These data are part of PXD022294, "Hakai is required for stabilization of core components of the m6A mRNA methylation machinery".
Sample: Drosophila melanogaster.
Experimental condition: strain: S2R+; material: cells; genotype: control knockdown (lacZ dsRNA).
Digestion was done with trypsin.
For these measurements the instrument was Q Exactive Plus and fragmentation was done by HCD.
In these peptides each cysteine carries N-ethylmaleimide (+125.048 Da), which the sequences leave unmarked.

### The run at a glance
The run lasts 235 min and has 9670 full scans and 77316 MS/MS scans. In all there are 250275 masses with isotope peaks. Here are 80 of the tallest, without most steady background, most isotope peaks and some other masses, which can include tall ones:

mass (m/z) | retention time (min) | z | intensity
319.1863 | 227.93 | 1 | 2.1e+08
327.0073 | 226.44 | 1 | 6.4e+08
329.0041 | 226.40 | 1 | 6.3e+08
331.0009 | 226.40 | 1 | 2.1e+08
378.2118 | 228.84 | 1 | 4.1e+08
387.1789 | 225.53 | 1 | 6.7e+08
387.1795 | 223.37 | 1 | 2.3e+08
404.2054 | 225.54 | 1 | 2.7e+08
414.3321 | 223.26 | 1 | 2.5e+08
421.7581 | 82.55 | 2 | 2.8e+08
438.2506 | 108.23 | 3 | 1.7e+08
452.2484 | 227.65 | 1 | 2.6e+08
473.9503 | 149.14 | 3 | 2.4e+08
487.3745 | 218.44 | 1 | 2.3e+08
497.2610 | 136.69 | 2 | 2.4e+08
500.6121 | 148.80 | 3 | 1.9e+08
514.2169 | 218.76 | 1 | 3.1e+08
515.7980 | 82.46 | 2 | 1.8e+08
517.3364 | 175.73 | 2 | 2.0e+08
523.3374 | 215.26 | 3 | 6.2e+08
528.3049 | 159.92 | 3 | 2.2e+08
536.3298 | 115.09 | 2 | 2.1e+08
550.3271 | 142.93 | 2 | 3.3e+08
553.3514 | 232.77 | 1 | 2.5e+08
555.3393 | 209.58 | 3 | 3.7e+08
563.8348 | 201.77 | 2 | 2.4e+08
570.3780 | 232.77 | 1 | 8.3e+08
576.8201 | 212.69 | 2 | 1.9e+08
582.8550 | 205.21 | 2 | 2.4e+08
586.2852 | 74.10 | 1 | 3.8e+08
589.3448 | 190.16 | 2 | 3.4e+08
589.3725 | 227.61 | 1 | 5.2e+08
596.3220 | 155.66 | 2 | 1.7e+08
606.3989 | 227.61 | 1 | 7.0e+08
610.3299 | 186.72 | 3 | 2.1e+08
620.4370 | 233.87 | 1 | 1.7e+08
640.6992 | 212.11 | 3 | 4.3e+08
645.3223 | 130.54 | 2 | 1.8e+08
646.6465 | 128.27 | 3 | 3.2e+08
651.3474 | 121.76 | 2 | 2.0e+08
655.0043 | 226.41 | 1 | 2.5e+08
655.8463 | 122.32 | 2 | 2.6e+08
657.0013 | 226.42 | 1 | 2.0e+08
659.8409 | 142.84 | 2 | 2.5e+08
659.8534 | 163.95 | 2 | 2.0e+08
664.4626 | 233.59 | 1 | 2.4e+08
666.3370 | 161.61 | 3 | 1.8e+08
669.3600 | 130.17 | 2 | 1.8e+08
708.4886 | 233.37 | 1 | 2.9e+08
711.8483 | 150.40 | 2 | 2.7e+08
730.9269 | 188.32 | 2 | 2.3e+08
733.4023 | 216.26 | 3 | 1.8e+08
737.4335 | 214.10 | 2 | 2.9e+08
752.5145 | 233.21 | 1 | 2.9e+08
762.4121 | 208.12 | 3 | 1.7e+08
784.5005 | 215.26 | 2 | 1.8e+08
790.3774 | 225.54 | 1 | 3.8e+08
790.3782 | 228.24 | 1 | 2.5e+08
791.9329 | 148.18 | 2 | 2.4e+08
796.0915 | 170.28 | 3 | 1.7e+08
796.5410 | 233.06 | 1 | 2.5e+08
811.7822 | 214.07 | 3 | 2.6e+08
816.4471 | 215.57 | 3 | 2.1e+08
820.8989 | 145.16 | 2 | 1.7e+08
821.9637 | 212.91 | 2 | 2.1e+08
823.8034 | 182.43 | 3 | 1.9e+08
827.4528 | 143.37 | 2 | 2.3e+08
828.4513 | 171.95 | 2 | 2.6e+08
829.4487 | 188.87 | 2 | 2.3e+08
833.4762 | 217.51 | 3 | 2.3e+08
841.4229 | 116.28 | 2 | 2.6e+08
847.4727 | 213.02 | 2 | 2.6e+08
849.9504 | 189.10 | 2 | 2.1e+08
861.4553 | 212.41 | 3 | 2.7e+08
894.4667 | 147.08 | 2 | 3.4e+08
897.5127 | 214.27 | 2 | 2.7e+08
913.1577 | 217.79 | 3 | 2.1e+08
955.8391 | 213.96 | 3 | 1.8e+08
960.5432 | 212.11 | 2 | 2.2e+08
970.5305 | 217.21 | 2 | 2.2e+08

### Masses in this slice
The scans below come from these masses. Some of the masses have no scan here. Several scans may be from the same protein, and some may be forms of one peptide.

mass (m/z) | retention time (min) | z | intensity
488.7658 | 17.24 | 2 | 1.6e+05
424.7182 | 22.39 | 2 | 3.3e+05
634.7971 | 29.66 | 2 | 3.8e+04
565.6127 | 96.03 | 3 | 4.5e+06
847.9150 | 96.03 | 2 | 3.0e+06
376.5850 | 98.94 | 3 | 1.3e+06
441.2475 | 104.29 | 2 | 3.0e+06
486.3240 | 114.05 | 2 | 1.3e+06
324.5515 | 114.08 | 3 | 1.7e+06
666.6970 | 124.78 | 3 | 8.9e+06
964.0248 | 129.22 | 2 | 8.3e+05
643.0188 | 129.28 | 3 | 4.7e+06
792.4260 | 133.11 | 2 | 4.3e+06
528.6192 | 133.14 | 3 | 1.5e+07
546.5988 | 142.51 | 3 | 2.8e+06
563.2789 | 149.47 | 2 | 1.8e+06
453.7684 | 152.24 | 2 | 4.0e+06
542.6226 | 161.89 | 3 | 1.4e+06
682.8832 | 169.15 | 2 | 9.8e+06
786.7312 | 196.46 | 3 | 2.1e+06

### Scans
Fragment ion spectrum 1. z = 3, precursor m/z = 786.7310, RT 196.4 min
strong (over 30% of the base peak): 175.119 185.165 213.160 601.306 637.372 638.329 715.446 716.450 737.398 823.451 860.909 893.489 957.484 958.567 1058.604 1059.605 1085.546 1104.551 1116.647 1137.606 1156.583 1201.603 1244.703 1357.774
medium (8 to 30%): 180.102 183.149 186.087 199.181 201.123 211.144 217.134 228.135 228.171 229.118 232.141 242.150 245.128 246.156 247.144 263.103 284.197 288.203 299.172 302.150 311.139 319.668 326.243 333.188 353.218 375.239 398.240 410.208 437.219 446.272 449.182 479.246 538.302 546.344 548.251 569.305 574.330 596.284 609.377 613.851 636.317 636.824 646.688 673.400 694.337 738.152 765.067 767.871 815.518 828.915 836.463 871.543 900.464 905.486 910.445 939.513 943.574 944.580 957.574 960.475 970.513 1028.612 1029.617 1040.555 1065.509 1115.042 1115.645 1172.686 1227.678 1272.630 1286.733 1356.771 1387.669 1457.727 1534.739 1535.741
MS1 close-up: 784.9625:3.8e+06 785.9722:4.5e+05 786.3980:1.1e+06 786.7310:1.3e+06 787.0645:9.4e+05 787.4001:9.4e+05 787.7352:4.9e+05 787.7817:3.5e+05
Proposed peptide: KVFYVWFDAPFGYVSM[Oxidation]TKR with an M+1 precursor (confidence 0.90)
Assigned peaks: 175.119: y1, 211.144: b2-NH3, 228.171: b2, 302.150: PFG internal, 319.668: y5^2, 375.239: b3, 410.208: VFY internal, 449.182: WFD internal, 479.246: y8^2, 538.302: b4, 548.251: VWFD internal, 569.305: y10-CH4SO^2, 574.330: y5-CH4SO, 596.284: FYVW internal, 601.306: y10^2, 609.377: a5, 636.824: y11^2, 637.372: b5, 638.329: y5, 673.400: y6-CH4SO, 694.337: y12^2, 737.398: y6, 765.067: parent-CH4SO^3, 767.871: y13^2, 823.451: b6, 828.915: y14-CH4SO^2, 836.463: y7-CH4SO, 860.909: y14^2, 893.489: y8-CH4SO, 900.464: y7, 910.445: y15^2, 957.484: y8, 970.513: b7, 1040.555: y9-CH4SO, 1065.509: y17^2, 1085.546: b8, 1104.551: y9, 1115.042: y18^2, 1137.606: y10-CH4SO, 1156.583: b9, 1201.603: y10, 1272.630: y11, 1387.669: y12, 1457.727: b12, 1534.739: y13, 1535.741: y13 iso1

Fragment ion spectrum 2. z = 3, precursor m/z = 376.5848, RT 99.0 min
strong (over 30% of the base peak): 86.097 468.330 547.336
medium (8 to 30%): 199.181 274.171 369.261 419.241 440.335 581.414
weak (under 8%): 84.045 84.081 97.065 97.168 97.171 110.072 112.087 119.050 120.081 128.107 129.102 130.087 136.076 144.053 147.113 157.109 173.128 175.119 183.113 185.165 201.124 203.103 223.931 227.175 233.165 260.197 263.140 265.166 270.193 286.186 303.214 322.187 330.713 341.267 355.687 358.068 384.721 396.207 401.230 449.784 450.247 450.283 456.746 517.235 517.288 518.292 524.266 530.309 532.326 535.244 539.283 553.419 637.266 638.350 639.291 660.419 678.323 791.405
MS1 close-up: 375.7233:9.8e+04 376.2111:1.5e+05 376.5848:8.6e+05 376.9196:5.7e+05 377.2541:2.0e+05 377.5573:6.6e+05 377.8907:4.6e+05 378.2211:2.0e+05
Proposed peptide: RLVVLPFRK (confidence 0.99)
Protein: Cleavage and polyadenylation specificity factor subunit 1 (Cpsf160, Q9V726)
Assigned peaks: 84.081: K-NH3 immonium, 86.097: L/I immonium, 112.087: R-NH3 immonium, 120.081: F immonium, 129.102: y1-H2O, 130.087: y1-NH3, 147.113: y1, 270.193: b2, 274.171: y4^2, 286.186: y2-NH3, 303.214: y2, 330.713: y5^2, 341.267: a3, 369.261: b3, 401.230: PFR internal, 440.335: a4, 450.283: y3, 468.330: b4, 530.309: y4-NH3, 547.336: y4, 553.419: a5, 581.414: b5, 660.419: y5

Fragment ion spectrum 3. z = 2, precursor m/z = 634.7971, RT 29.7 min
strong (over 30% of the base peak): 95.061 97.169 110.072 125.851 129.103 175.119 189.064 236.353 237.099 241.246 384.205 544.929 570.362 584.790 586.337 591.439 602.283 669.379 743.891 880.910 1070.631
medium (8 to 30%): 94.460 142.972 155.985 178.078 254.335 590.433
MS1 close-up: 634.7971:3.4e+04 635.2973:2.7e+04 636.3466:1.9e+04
Proposed peptide: no confident match

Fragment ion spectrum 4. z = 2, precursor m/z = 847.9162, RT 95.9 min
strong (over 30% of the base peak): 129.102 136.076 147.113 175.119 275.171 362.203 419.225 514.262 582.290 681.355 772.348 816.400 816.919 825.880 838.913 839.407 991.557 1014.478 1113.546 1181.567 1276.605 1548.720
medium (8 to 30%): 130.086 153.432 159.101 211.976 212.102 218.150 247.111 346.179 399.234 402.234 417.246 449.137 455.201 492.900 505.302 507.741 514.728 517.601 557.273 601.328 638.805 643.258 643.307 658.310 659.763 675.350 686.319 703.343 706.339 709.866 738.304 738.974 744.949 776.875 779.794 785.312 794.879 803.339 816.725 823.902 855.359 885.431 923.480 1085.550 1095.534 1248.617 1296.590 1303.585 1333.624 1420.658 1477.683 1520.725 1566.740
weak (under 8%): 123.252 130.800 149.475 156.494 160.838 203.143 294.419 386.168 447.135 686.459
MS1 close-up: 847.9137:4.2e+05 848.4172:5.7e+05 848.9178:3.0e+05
Proposed peptide: RIEDEELEVYGSGAK (confidence 0.99)
Protein: Cleavage and polyadenylation specificity factor subunit 1 (Cpsf160, Q9V726)
Assigned peaks: 129.102: y1-H2O, 130.086: y1-NH3, 136.076: Y immonium, 147.113: y1, 218.150: y2, 275.171: y3, 362.203: y4, 399.234: b3, 419.225: y5, 507.741: b8^2, 514.262: b4, 557.273: b9^2, 582.290: y6, 638.805: b10^2, 643.307: b5, 658.310: b11-H2O^2, 681.355: y7, 772.348: b6, 838.913: parent-H2O^2, 839.407: parent-NH3^2, 885.431: b7, 923.480: y9, 1014.478: b8, 1085.550: a9, 1095.534: b9-H2O, 1113.546: b9, 1181.567: y11, 1248.617: a10, 1276.605: b10, 1296.590: y12, 1333.624: b11, 1420.658: b12, 1477.683: b13, 1520.725: y14-H2O, 1548.720: b14

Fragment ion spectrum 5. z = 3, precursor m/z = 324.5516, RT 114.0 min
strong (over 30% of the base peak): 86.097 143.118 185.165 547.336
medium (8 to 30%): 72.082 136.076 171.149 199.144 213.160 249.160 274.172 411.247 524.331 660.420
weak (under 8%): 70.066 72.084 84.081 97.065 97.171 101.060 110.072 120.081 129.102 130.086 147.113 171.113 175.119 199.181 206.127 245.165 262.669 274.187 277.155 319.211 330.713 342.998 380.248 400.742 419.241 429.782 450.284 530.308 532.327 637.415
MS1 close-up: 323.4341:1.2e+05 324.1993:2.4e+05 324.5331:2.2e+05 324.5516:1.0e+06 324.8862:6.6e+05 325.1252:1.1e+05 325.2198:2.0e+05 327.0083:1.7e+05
Relative to scan 2, this peptide measures about 156.10 Da lighter. Shared peaks include scan 2's y1, y3, y4, y4^2, y5 and y5^2. Moved by the same mass: that scan's b3 to 213.160 (b2 here).
Proposed peptide: LVVLPFRK (confidence 0.99)
Protein: Cleavage and polyadenylation specificity factor subunit 1 (Cpsf160, Q9V726)
Assigned peaks: 70.066: P immonium, 72.082: V immonium, 84.081: K-NH3 immonium, 86.097: L/I immonium, 120.081: F immonium, 129.102: y1-H2O, 130.086: y1-NH3, 147.113: y1, 171.149: VV-CO internal, 185.165: a2, 199.144: VV internal, 213.160: b2, 274.172: y4^2, 330.713: y5^2, 380.248: y6^2, 429.782: y7^2, 450.284: y3, 530.308: y4-NH3, 547.336: y4, 660.420: y5

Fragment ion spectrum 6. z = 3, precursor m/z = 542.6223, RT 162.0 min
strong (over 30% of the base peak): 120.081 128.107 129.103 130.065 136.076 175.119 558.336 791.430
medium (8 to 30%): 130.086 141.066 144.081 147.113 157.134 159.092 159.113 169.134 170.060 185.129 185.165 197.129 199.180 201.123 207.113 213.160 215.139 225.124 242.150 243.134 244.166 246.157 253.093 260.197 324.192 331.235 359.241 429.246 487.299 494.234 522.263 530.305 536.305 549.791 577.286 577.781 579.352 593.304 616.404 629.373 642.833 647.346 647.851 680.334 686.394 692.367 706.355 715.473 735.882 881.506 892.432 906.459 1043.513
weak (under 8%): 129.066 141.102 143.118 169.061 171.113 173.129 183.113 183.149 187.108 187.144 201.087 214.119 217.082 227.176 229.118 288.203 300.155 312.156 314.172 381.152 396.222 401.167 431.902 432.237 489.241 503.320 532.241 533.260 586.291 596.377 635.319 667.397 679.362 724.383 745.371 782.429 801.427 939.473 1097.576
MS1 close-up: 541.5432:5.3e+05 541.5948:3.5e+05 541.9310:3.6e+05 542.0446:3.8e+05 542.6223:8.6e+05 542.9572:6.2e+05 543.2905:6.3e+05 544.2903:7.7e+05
Proposed peptide: [Acetyl]-LSVLQHDPDTFALK (confidence 0.80)
Protein: Cleavage and polyadenylation specificity factor subunit 1 (Cpsf160, Q9V726), if the peptide is right
Assigned peaks: 120.081: F immonium, 128.107: a1, 129.103: y1-H2O, 130.086: y1-NH3, 147.113: y1, 215.139: a2, 225.124: b2-H2O, 243.134: b2, 260.197: y2, 324.192: b3-H2O, 331.235: y3, 381.152: QHD internal, 396.222: y7^2, 494.234: LQHD internal, 522.263: y9^2, 532.241: PDTFA internal, 577.286: y10-H2O^2, 577.781: y10-NH3^2, 579.352: y5, 586.291: y10^2, 642.833: y11^2, 692.367: y12^2, 735.882: y13^2, 791.430: y7, 906.459: y8, 1043.513: y9

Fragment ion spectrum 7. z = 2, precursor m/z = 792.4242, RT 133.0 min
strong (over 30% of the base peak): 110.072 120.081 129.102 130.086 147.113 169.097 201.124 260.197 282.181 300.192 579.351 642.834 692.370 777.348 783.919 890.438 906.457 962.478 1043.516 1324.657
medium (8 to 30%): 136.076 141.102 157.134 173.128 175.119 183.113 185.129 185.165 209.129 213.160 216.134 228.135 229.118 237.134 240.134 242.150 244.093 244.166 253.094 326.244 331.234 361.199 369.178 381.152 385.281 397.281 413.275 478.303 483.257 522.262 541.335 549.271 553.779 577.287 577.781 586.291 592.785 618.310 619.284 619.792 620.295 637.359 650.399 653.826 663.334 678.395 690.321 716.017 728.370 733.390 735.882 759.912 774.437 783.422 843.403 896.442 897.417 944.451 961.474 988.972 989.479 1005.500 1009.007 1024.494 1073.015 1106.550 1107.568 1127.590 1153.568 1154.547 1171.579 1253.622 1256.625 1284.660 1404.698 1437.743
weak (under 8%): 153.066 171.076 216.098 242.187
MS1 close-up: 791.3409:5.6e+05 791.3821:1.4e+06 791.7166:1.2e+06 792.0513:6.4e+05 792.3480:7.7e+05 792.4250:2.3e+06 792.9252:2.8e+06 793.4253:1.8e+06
Proposed peptide: LSVLQHDPDTFALK (confidence 0.98)
Protein: Cleavage and polyadenylation specificity factor subunit 1 (Cpsf160, Q9V726)
Assigned peaks: 110.072: H immonium, 120.081: F immonium, 129.102: y1-H2O, 130.086: y1-NH3, 147.113: y1, 157.134: AL-CO internal, 173.128: a2, 183.113: b2-H2O, 185.129: AL internal, 185.165: VL-CO internal, 201.124: b2, 213.160: VL internal, 242.150: LQ internal, 242.187: y2-H2O, 253.094: HD internal, 260.197: y2, 282.181: b3-H2O, 300.192: b3, 331.234: y3, 381.152: QHD internal, 385.281: a4, 413.275: b4, 478.303: y4, 522.262: y9^2, 541.335: b5, 553.779: b10^2, 577.287: y10-H2O^2, 577.781: y10-NH3^2, 579.351: y5, 586.291: y10^2, 618.310: b11-H2O^2, 642.834: y11^2, 650.399: a6, 653.826: b12-H2O^2, 678.395: b6, 692.370: y12^2, 735.882: y13^2, 783.422: parent-H2O^2, 783.919: parent-NH3^2, 906.457: y8, 1005.500: b9, 1043.516: y9, 1106.550: b10, 1153.568: y10-H2O, 1154.547: y10-NH3, 1171.579: y10, 1253.622: b11, 1284.660: y11, 1324.657: b12, 1437.743: b13
Likely interfering peptide: EVPAAEDEKTNNLALSAEEWR, 3+, precursor 791.38. Ions: 175.119: y1, 229.118: b2, 361.199: y2, 619.284: y4, 690.321: y5, 890.438: y7, 961.474: y8

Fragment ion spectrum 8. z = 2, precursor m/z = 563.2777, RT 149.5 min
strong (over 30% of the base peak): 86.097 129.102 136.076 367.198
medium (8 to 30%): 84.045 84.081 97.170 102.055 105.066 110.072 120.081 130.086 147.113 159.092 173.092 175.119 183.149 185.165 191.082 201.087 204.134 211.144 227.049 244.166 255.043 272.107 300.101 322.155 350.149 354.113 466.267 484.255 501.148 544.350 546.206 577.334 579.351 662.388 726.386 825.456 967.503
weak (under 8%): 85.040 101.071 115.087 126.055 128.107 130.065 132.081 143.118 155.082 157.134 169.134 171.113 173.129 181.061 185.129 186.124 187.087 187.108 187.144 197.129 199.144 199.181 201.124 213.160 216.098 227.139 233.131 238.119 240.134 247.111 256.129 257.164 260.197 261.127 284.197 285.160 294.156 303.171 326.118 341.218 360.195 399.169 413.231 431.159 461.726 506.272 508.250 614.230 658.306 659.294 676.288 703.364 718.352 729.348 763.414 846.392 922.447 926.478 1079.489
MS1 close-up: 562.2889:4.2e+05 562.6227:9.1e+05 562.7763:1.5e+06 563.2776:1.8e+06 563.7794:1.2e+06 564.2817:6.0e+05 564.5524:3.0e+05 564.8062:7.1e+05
Proposed peptide: CAVM[Oxidation]LVYGK with an M+1 precursor (confidence 0.99)
Protein: Cleavage and polyadenylation specificity factor subunit 1 (Cpsf160, Q9V726)
Assigned peaks: 84.081: K-NH3 immonium, 86.097: L/I immonium, 129.102: y1-H2O, 130.086: y1-NH3, 136.076: Y immonium, 147.113: y1, 186.124: y2-H2O, 187.108: y2-NH3, 204.134: y2, 272.107: a2, 300.101: b2, 360.195: VM[Oxidation]L internal, 367.198: y3, 399.169: b3, 413.231: y7^2, 466.267: y4, 546.206: b4, 579.351: y5, 659.294: b5, 662.388: y6-CH4SO, 726.386: y6, 825.456: y7

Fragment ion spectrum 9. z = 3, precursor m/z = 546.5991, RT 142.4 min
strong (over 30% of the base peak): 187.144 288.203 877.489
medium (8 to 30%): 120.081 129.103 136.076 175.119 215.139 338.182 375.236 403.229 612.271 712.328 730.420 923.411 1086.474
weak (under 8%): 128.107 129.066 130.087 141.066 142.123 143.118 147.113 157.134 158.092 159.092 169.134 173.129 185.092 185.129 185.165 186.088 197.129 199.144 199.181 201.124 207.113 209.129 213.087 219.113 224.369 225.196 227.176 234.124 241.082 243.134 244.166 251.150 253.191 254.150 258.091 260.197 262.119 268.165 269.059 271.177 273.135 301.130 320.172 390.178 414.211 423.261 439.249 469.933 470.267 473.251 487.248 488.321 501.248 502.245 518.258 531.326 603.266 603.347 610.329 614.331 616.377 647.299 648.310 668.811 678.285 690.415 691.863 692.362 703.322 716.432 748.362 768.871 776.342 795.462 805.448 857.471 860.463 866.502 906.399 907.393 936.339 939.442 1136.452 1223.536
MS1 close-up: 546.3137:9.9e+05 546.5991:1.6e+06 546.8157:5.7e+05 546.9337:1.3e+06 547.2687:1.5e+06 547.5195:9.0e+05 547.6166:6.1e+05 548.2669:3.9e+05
Proposed peptide: TLSLHYFEEDDIR (confidence 0.99)
Protein: Cleavage and polyadenylation specificity factor subunit 1 (Cpsf160, Q9V726)
Assigned peaks: 120.081: F immonium, 136.076: Y immonium, 158.092: y1-NH3, 173.129: LS-CO internal, 175.119: y1, 187.144: a2, 197.129: b2-H2O, 201.124: LS internal, 215.139: b2, 251.150: LH internal, 271.177: y2-NH3, 273.135: HY-CO internal, 288.203: y2, 301.130: HY internal, 320.172: SLH-H2O internal, 338.182: SLH internal, 403.229: y3, 414.211: LHY internal, 487.248: b8-H2O^2, 501.248: SLHY internal, 518.258: y4, 603.266: y9-H2O^2, 612.271: y9^2, 647.299: y5, 668.811: y10^2, 703.322: y11-H2O^2, 712.328: y11^2, 768.871: y12^2, 776.342: y6, 923.411: y7, 1086.474: y8, 1223.536: y9

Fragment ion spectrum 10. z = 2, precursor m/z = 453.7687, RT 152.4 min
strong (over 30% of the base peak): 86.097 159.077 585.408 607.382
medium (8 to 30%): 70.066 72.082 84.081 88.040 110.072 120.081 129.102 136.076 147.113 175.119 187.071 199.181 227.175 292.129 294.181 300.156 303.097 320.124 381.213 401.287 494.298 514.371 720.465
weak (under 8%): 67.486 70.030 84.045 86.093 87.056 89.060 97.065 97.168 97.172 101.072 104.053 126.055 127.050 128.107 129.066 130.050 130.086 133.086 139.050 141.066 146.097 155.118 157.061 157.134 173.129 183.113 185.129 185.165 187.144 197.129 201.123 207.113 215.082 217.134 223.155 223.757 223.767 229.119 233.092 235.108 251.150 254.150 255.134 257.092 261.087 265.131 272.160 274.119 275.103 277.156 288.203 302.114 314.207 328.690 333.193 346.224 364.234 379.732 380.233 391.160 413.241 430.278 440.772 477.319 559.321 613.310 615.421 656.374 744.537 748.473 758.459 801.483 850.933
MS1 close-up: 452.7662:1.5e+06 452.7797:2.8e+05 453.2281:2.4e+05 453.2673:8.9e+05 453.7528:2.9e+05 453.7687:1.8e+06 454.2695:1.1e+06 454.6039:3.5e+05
Proposed peptide: DALLISFK (confidence 0.99)
Protein: Cleavage and polyadenylation specificity factor subunit 1 (Cpsf160, Q9V726)
Assigned peaks: 84.081: K-NH3 immonium, 86.097: L/I immonium, 88.040: a1, 120.081: F immonium, 129.102: y1-H2O, 130.086: y1-NH3, 147.113: y1, 157.134: AL-CO internal, 159.077: a2, 173.129: IS-CO internal, 183.113: IS-H2O internal, 185.129: AL internal, 187.071: b2, 199.181: LL-CO internal, 201.123: IS internal, 207.113: SF-CO internal, 227.175: LL internal, 235.108: SF internal, 272.160: a3, 277.156: y2-NH3, 294.181: y2, 300.156: b3, 314.207: LIS internal, 381.213: y3, 413.241: b4, 494.298: y4, 607.382: y5, 720.465: y6

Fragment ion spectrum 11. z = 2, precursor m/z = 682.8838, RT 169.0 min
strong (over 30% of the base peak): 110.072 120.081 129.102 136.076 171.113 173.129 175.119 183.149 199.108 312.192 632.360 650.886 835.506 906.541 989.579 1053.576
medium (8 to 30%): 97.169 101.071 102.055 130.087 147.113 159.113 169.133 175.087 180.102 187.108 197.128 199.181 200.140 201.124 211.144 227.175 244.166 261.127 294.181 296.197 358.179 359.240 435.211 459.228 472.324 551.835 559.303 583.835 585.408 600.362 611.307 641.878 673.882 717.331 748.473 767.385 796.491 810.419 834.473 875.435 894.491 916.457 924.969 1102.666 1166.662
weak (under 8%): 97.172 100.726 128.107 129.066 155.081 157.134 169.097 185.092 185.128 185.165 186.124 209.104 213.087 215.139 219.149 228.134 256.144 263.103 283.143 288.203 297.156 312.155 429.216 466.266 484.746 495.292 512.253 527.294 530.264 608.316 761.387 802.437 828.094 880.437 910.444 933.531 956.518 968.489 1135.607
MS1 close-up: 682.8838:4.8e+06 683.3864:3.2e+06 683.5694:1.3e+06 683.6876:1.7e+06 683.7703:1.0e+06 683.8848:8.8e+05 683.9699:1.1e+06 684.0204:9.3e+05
Proposed peptide: TPIM[Oxidation]ASYLIALR (confidence 0.99)
Protein: Cleavage and polyadenylation specificity factor subunit 1 (Cpsf160, Q9V726)
Assigned peaks: 136.076: Y immonium, 157.134: IA-CO internal, 171.113: a2, 175.119: y1, 183.149: PI-CO internal, 185.128: IA internal, 199.108: b2, 199.181: LI-CO internal, 211.144: PI internal, 227.175: LI internal, 261.127: IM[Oxidation] internal, 288.203: y2, 294.181: b3-H2O, 312.192: b3, 358.179: PIM[Oxidation] internal, 359.240: y3, 429.216: PIM[Oxidation]A internal, 459.228: b4, 466.266: b5-CH4SO, 472.324: y4, 495.292: y9-CH4SO^2, 512.253: b5-H2O, 527.294: y9^2, 530.264: b5, 551.835: y10-CH4SO^2, 583.835: y10^2, 585.408: y5, 600.362: y11-CH4SO^2, 632.360: y11^2, 650.886: parent-CH4SO^2, 673.882: parent-H2O^2, 748.473: y6, 835.506: y7, 875.435: b8-H2O, 906.541: y8, 989.579: y9-CH4SO, 1053.576: y9, 1102.666: y10-CH4SO, 1166.662: y10

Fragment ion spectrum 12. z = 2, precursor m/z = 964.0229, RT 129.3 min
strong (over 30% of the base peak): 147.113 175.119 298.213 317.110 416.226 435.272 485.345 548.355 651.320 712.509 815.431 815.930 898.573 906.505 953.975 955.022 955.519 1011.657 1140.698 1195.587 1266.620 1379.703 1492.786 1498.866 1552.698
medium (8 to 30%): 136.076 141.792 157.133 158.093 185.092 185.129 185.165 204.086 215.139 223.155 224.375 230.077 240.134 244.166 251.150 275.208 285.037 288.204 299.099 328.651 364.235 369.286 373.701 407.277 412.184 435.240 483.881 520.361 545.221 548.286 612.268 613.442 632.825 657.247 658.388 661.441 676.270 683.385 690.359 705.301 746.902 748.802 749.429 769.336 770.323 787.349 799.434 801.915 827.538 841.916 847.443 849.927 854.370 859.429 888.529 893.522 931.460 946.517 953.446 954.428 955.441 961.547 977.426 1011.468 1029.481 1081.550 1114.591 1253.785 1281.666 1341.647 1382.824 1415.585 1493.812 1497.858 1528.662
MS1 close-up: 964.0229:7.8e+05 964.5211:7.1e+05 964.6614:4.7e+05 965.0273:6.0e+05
Proposed peptide: DNSLDEIELADVKPIKK (confidence 0.99)
Protein: Cleavage and polyadenylation specificity factor subunit 1 (Cpsf160, Q9V726)
Assigned peaks: 147.113: y1, 230.077: b2, 275.208: y2, 299.099: b3-H2O, 317.110: b3, 412.184: b4-H2O, 485.345: y4, 545.221: b5, 613.442: y5, 712.509: y6, 749.429: y13^2, 769.336: b7-H2O, 770.323: b7-NH3, 787.349: b7, 827.538: y7, 898.573: y8, 906.505: y16^2, 955.022: parent-H2O^2, 955.519: parent-NH3^2, 1011.468: b9-H2O, 1011.657: y9, 1029.481: b9, 1140.698: y10, 1253.785: y11, 1382.824: y12, 1497.858: y13, 1498.866: y13 iso1

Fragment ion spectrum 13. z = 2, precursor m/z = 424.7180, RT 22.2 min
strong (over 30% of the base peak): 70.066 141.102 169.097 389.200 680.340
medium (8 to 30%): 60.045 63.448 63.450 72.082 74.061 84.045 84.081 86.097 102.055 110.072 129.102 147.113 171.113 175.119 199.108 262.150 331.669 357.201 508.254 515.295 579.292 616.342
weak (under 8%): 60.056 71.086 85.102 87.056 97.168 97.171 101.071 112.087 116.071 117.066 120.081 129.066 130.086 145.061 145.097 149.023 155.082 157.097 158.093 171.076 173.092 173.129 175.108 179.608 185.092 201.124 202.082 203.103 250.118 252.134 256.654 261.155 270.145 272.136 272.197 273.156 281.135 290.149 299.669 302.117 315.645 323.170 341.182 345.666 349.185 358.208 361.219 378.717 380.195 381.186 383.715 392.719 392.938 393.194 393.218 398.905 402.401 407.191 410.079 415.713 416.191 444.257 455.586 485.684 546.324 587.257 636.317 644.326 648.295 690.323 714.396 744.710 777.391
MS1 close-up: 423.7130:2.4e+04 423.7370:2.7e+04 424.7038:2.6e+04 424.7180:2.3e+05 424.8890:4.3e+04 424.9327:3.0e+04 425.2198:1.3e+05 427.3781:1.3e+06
Proposed peptide: APTAM[Oxidation]VSR (confidence 0.99)
Protein: Cleavage and polyadenylation specificity factor subunit 1 (Cpsf160, Q9V726)
Assigned peaks: 60.045: S immonium, 70.066: P immonium, 72.082: V immonium, 74.061: T immonium, 112.087: R-NH3 immonium, 141.102: a2, 145.097: TA-CO internal, 155.082: TA-H2O internal, 158.093: y1-NH3, 169.097: b2, 171.113: PT-CO internal, 173.092: TA internal, 175.119: y1, 199.108: PT internal, 252.134: b3-H2O, 262.150: y2, 270.145: b3, 290.149: y5^2, 323.170: b4-H2O, 331.669: y6-H2O^2, 341.182: b4, 357.201: y7-CH4SO^2, 361.219: y3, 380.195: y7-H2O^2, 389.200: y7^2, 392.719: parent-CH4SO^2, 415.713: parent-H2O^2, 444.257: y4-CH4SO, 508.254: y4, 515.295: y5-CH4SO, 579.292: y5, 616.342: y6-CH4SO, 680.340: y6, 777.391: y7

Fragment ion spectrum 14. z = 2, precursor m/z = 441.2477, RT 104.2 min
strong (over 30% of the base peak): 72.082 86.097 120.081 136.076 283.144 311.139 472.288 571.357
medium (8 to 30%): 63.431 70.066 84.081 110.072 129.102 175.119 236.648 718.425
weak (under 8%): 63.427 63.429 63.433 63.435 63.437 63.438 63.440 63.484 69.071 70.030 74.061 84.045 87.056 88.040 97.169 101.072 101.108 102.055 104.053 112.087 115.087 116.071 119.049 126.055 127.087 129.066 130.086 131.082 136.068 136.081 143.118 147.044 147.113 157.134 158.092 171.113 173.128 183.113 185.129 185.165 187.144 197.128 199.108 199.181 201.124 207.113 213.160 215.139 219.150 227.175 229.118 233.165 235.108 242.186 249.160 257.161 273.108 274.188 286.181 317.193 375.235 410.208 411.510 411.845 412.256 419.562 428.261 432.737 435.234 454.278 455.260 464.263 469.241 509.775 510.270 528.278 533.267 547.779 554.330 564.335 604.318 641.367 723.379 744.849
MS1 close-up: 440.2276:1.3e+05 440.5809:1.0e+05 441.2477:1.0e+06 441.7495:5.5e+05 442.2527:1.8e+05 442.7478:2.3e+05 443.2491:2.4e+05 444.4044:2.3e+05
Proposed peptide: YFVPTVR (confidence 0.99)
Protein: Cleavage and polyadenylation specificity factor subunit 1 (Cpsf160, Q9V726)
Assigned peaks: 70.066: P immonium, 72.082: V immonium, 74.061: T immonium, 112.087: R-NH3 immonium, 120.081: F immonium, 136.076: Y immonium, 158.092: y1-NH3, 171.113: PT-CO internal, 173.128: TV-CO internal, 175.119: y1, 183.113: TV-H2O internal, 197.128: VP internal, 199.108: PT internal, 201.124: TV internal, 236.648: y4^2, 257.161: y2-NH3, 274.188: y2, 283.144: a2, 286.181: y5^2, 311.139: b2, 375.235: y3, 410.208: b3, 432.737: parent-NH3^2, 454.278: y4-H2O, 455.260: y4-NH3, 472.288: y4, 554.330: y5-NH3, 571.357: y5, 718.425: y6

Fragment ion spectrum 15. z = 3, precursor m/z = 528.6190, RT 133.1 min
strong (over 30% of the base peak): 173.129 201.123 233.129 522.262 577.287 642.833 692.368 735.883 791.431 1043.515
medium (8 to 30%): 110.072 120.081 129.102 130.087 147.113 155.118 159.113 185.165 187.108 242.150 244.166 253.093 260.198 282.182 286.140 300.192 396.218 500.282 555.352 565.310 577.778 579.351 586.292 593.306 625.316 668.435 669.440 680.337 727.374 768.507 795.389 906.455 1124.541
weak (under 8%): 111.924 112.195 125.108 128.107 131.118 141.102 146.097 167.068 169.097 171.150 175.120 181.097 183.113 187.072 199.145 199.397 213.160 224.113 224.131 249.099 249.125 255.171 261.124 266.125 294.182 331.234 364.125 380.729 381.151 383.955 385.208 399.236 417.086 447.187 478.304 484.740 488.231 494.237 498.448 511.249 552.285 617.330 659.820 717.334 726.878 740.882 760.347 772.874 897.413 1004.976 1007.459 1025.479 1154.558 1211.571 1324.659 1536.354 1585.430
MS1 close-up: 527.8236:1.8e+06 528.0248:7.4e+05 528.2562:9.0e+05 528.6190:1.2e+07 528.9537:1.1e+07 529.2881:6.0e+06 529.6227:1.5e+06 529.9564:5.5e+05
The same neutral mass as scan 7, in a different charge state and at about the same time. The peaks in common include that scan's y5, y8, y9, y9^2, y10^2, y11^2, y12^2 and y13^2.
Proposed peptide: LSVLQHDPDTFALK (confidence 0.99)
Protein: Cleavage and polyadenylation specificity factor subunit 1 (Cpsf160, Q9V726)
Assigned peaks: 110.072: H immonium, 120.081: F immonium, 129.102: y1-H2O, 130.087: y1-NH3, 147.113: y1, 159.113: SV-CO internal, 169.097: SV-H2O internal, 173.129: a2, 183.113: b2-H2O, 185.165: VL-CO internal, 187.108: SV internal, 201.123: b2, 213.160: VL internal, 242.150: LQ internal, 249.125: TF internal, 253.093: HD internal, 260.198: y2, 266.125: QH internal, 282.182: b3-H2O, 300.192: b3, 331.234: y3, 381.151: QHD internal, 396.218: y7^2, 478.304: y4, 494.237: LQHD internal, 522.262: y9^2, 577.287: y10-H2O^2, 577.778: y10-NH3^2, 579.351: y5, 586.292: y10^2, 642.833: y11^2, 692.368: y12^2, 726.878: y13-H2O^2, 727.374: y13-NH3^2, 735.883: y13^2, 791.431: y7, 906.455: y8, 1043.515: y9, 1154.558: y10-NH3, 1324.659: b12

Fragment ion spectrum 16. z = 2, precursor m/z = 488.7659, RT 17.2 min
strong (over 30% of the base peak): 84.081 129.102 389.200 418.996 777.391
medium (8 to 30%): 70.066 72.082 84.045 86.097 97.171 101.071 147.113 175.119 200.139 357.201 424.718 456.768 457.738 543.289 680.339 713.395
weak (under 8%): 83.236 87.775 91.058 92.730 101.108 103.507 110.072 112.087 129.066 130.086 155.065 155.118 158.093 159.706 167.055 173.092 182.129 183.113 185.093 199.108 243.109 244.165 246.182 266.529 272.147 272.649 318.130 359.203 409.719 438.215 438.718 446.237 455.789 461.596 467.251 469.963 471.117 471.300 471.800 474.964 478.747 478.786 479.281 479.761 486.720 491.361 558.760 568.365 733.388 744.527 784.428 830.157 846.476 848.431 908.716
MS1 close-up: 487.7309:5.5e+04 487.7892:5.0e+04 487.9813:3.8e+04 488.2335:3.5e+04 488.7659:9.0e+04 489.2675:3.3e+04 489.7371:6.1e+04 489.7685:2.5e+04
Relative to scan 13, this peptide measures about 128.10 Da heavier. Recurring here: scan 13's y1, y6, y7 and y7^2.
Proposed peptide: KAPTAM[Oxidation]VSR (confidence 0.60)
Protein: Cleavage and polyadenylation specificity factor subunit 1 (Cpsf160, Q9V726), if the peptide is right
Assigned peaks: 70.066: P immonium, 72.082: V immonium, 84.081: K-NH3 immonium, 101.108: a1, 112.087: R-NH3 immonium, 158.093: y1-NH3, 175.119: y1, 182.129: b2-H2O, 183.113: b2-NH3, 200.139: b2, 357.201: y7-CH4SO^2, 389.200: y7^2, 424.718: y8^2, 456.768: parent-CH4SO^2, 479.761: parent-H2O^2, 680.339: y6, 713.395: y7-CH4SO, 777.391: y7, 784.428: y8-CH4SO, 848.431: y8

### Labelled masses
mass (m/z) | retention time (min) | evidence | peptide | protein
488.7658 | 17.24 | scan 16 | KAPTAM[Oxidation]VSR (uncertain) | Cpsf160, if the peptide is right
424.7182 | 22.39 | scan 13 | APTAM[Oxidation]VSR | Cpsf160
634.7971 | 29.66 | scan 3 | unknown | -
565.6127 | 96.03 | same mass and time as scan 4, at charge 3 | RIEDEELEVYGSGAK | Cpsf160
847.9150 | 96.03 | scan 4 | RIEDEELEVYGSGAK | Cpsf160
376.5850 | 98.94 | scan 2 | RLVVLPFRK | Cpsf160
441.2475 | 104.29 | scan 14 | YFVPTVR | Cpsf160
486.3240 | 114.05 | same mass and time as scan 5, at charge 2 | LVVLPFRK | Cpsf160
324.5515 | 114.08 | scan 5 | LVVLPFRK | Cpsf160
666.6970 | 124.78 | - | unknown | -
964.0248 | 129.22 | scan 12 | DNSLDEIELADVKPIKK | Cpsf160
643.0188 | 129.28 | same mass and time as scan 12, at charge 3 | DNSLDEIELADVKPIKK | Cpsf160
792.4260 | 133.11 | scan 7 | LSVLQHDPDTFALK | Cpsf160
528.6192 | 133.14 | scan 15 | LSVLQHDPDTFALK | Cpsf160
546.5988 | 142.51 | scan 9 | TLSLHYFEEDDIR | Cpsf160
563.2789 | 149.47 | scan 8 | CAVM[Oxidation]LVYGK with an M+1 precursor | Cpsf160
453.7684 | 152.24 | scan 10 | DALLISFK | Cpsf160
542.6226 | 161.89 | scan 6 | [Acetyl]-LSVLQHDPDTFALK (uncertain) | Cpsf160, if the peptide is right
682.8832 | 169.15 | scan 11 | TPIM[Oxidation]ASYLIALR | Cpsf160
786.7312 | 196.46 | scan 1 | KVFYVWFDAPFGYVSM[Oxidation]TKR with an M+1 precursor | -

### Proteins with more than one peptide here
- Scans 2, 4, 5, 7, 8, 9, 10, 11, 12, 13, 14 and 15: 11 peptides of Cleavage and polyadenylation specificity factor subunit 1 (Cpsf160, Q9V726). These scans cover residues 94-101, 105-131, 138-144, 151-205 and 459-473 of its 1455 residues. Scans 6 and 16 may belong here too.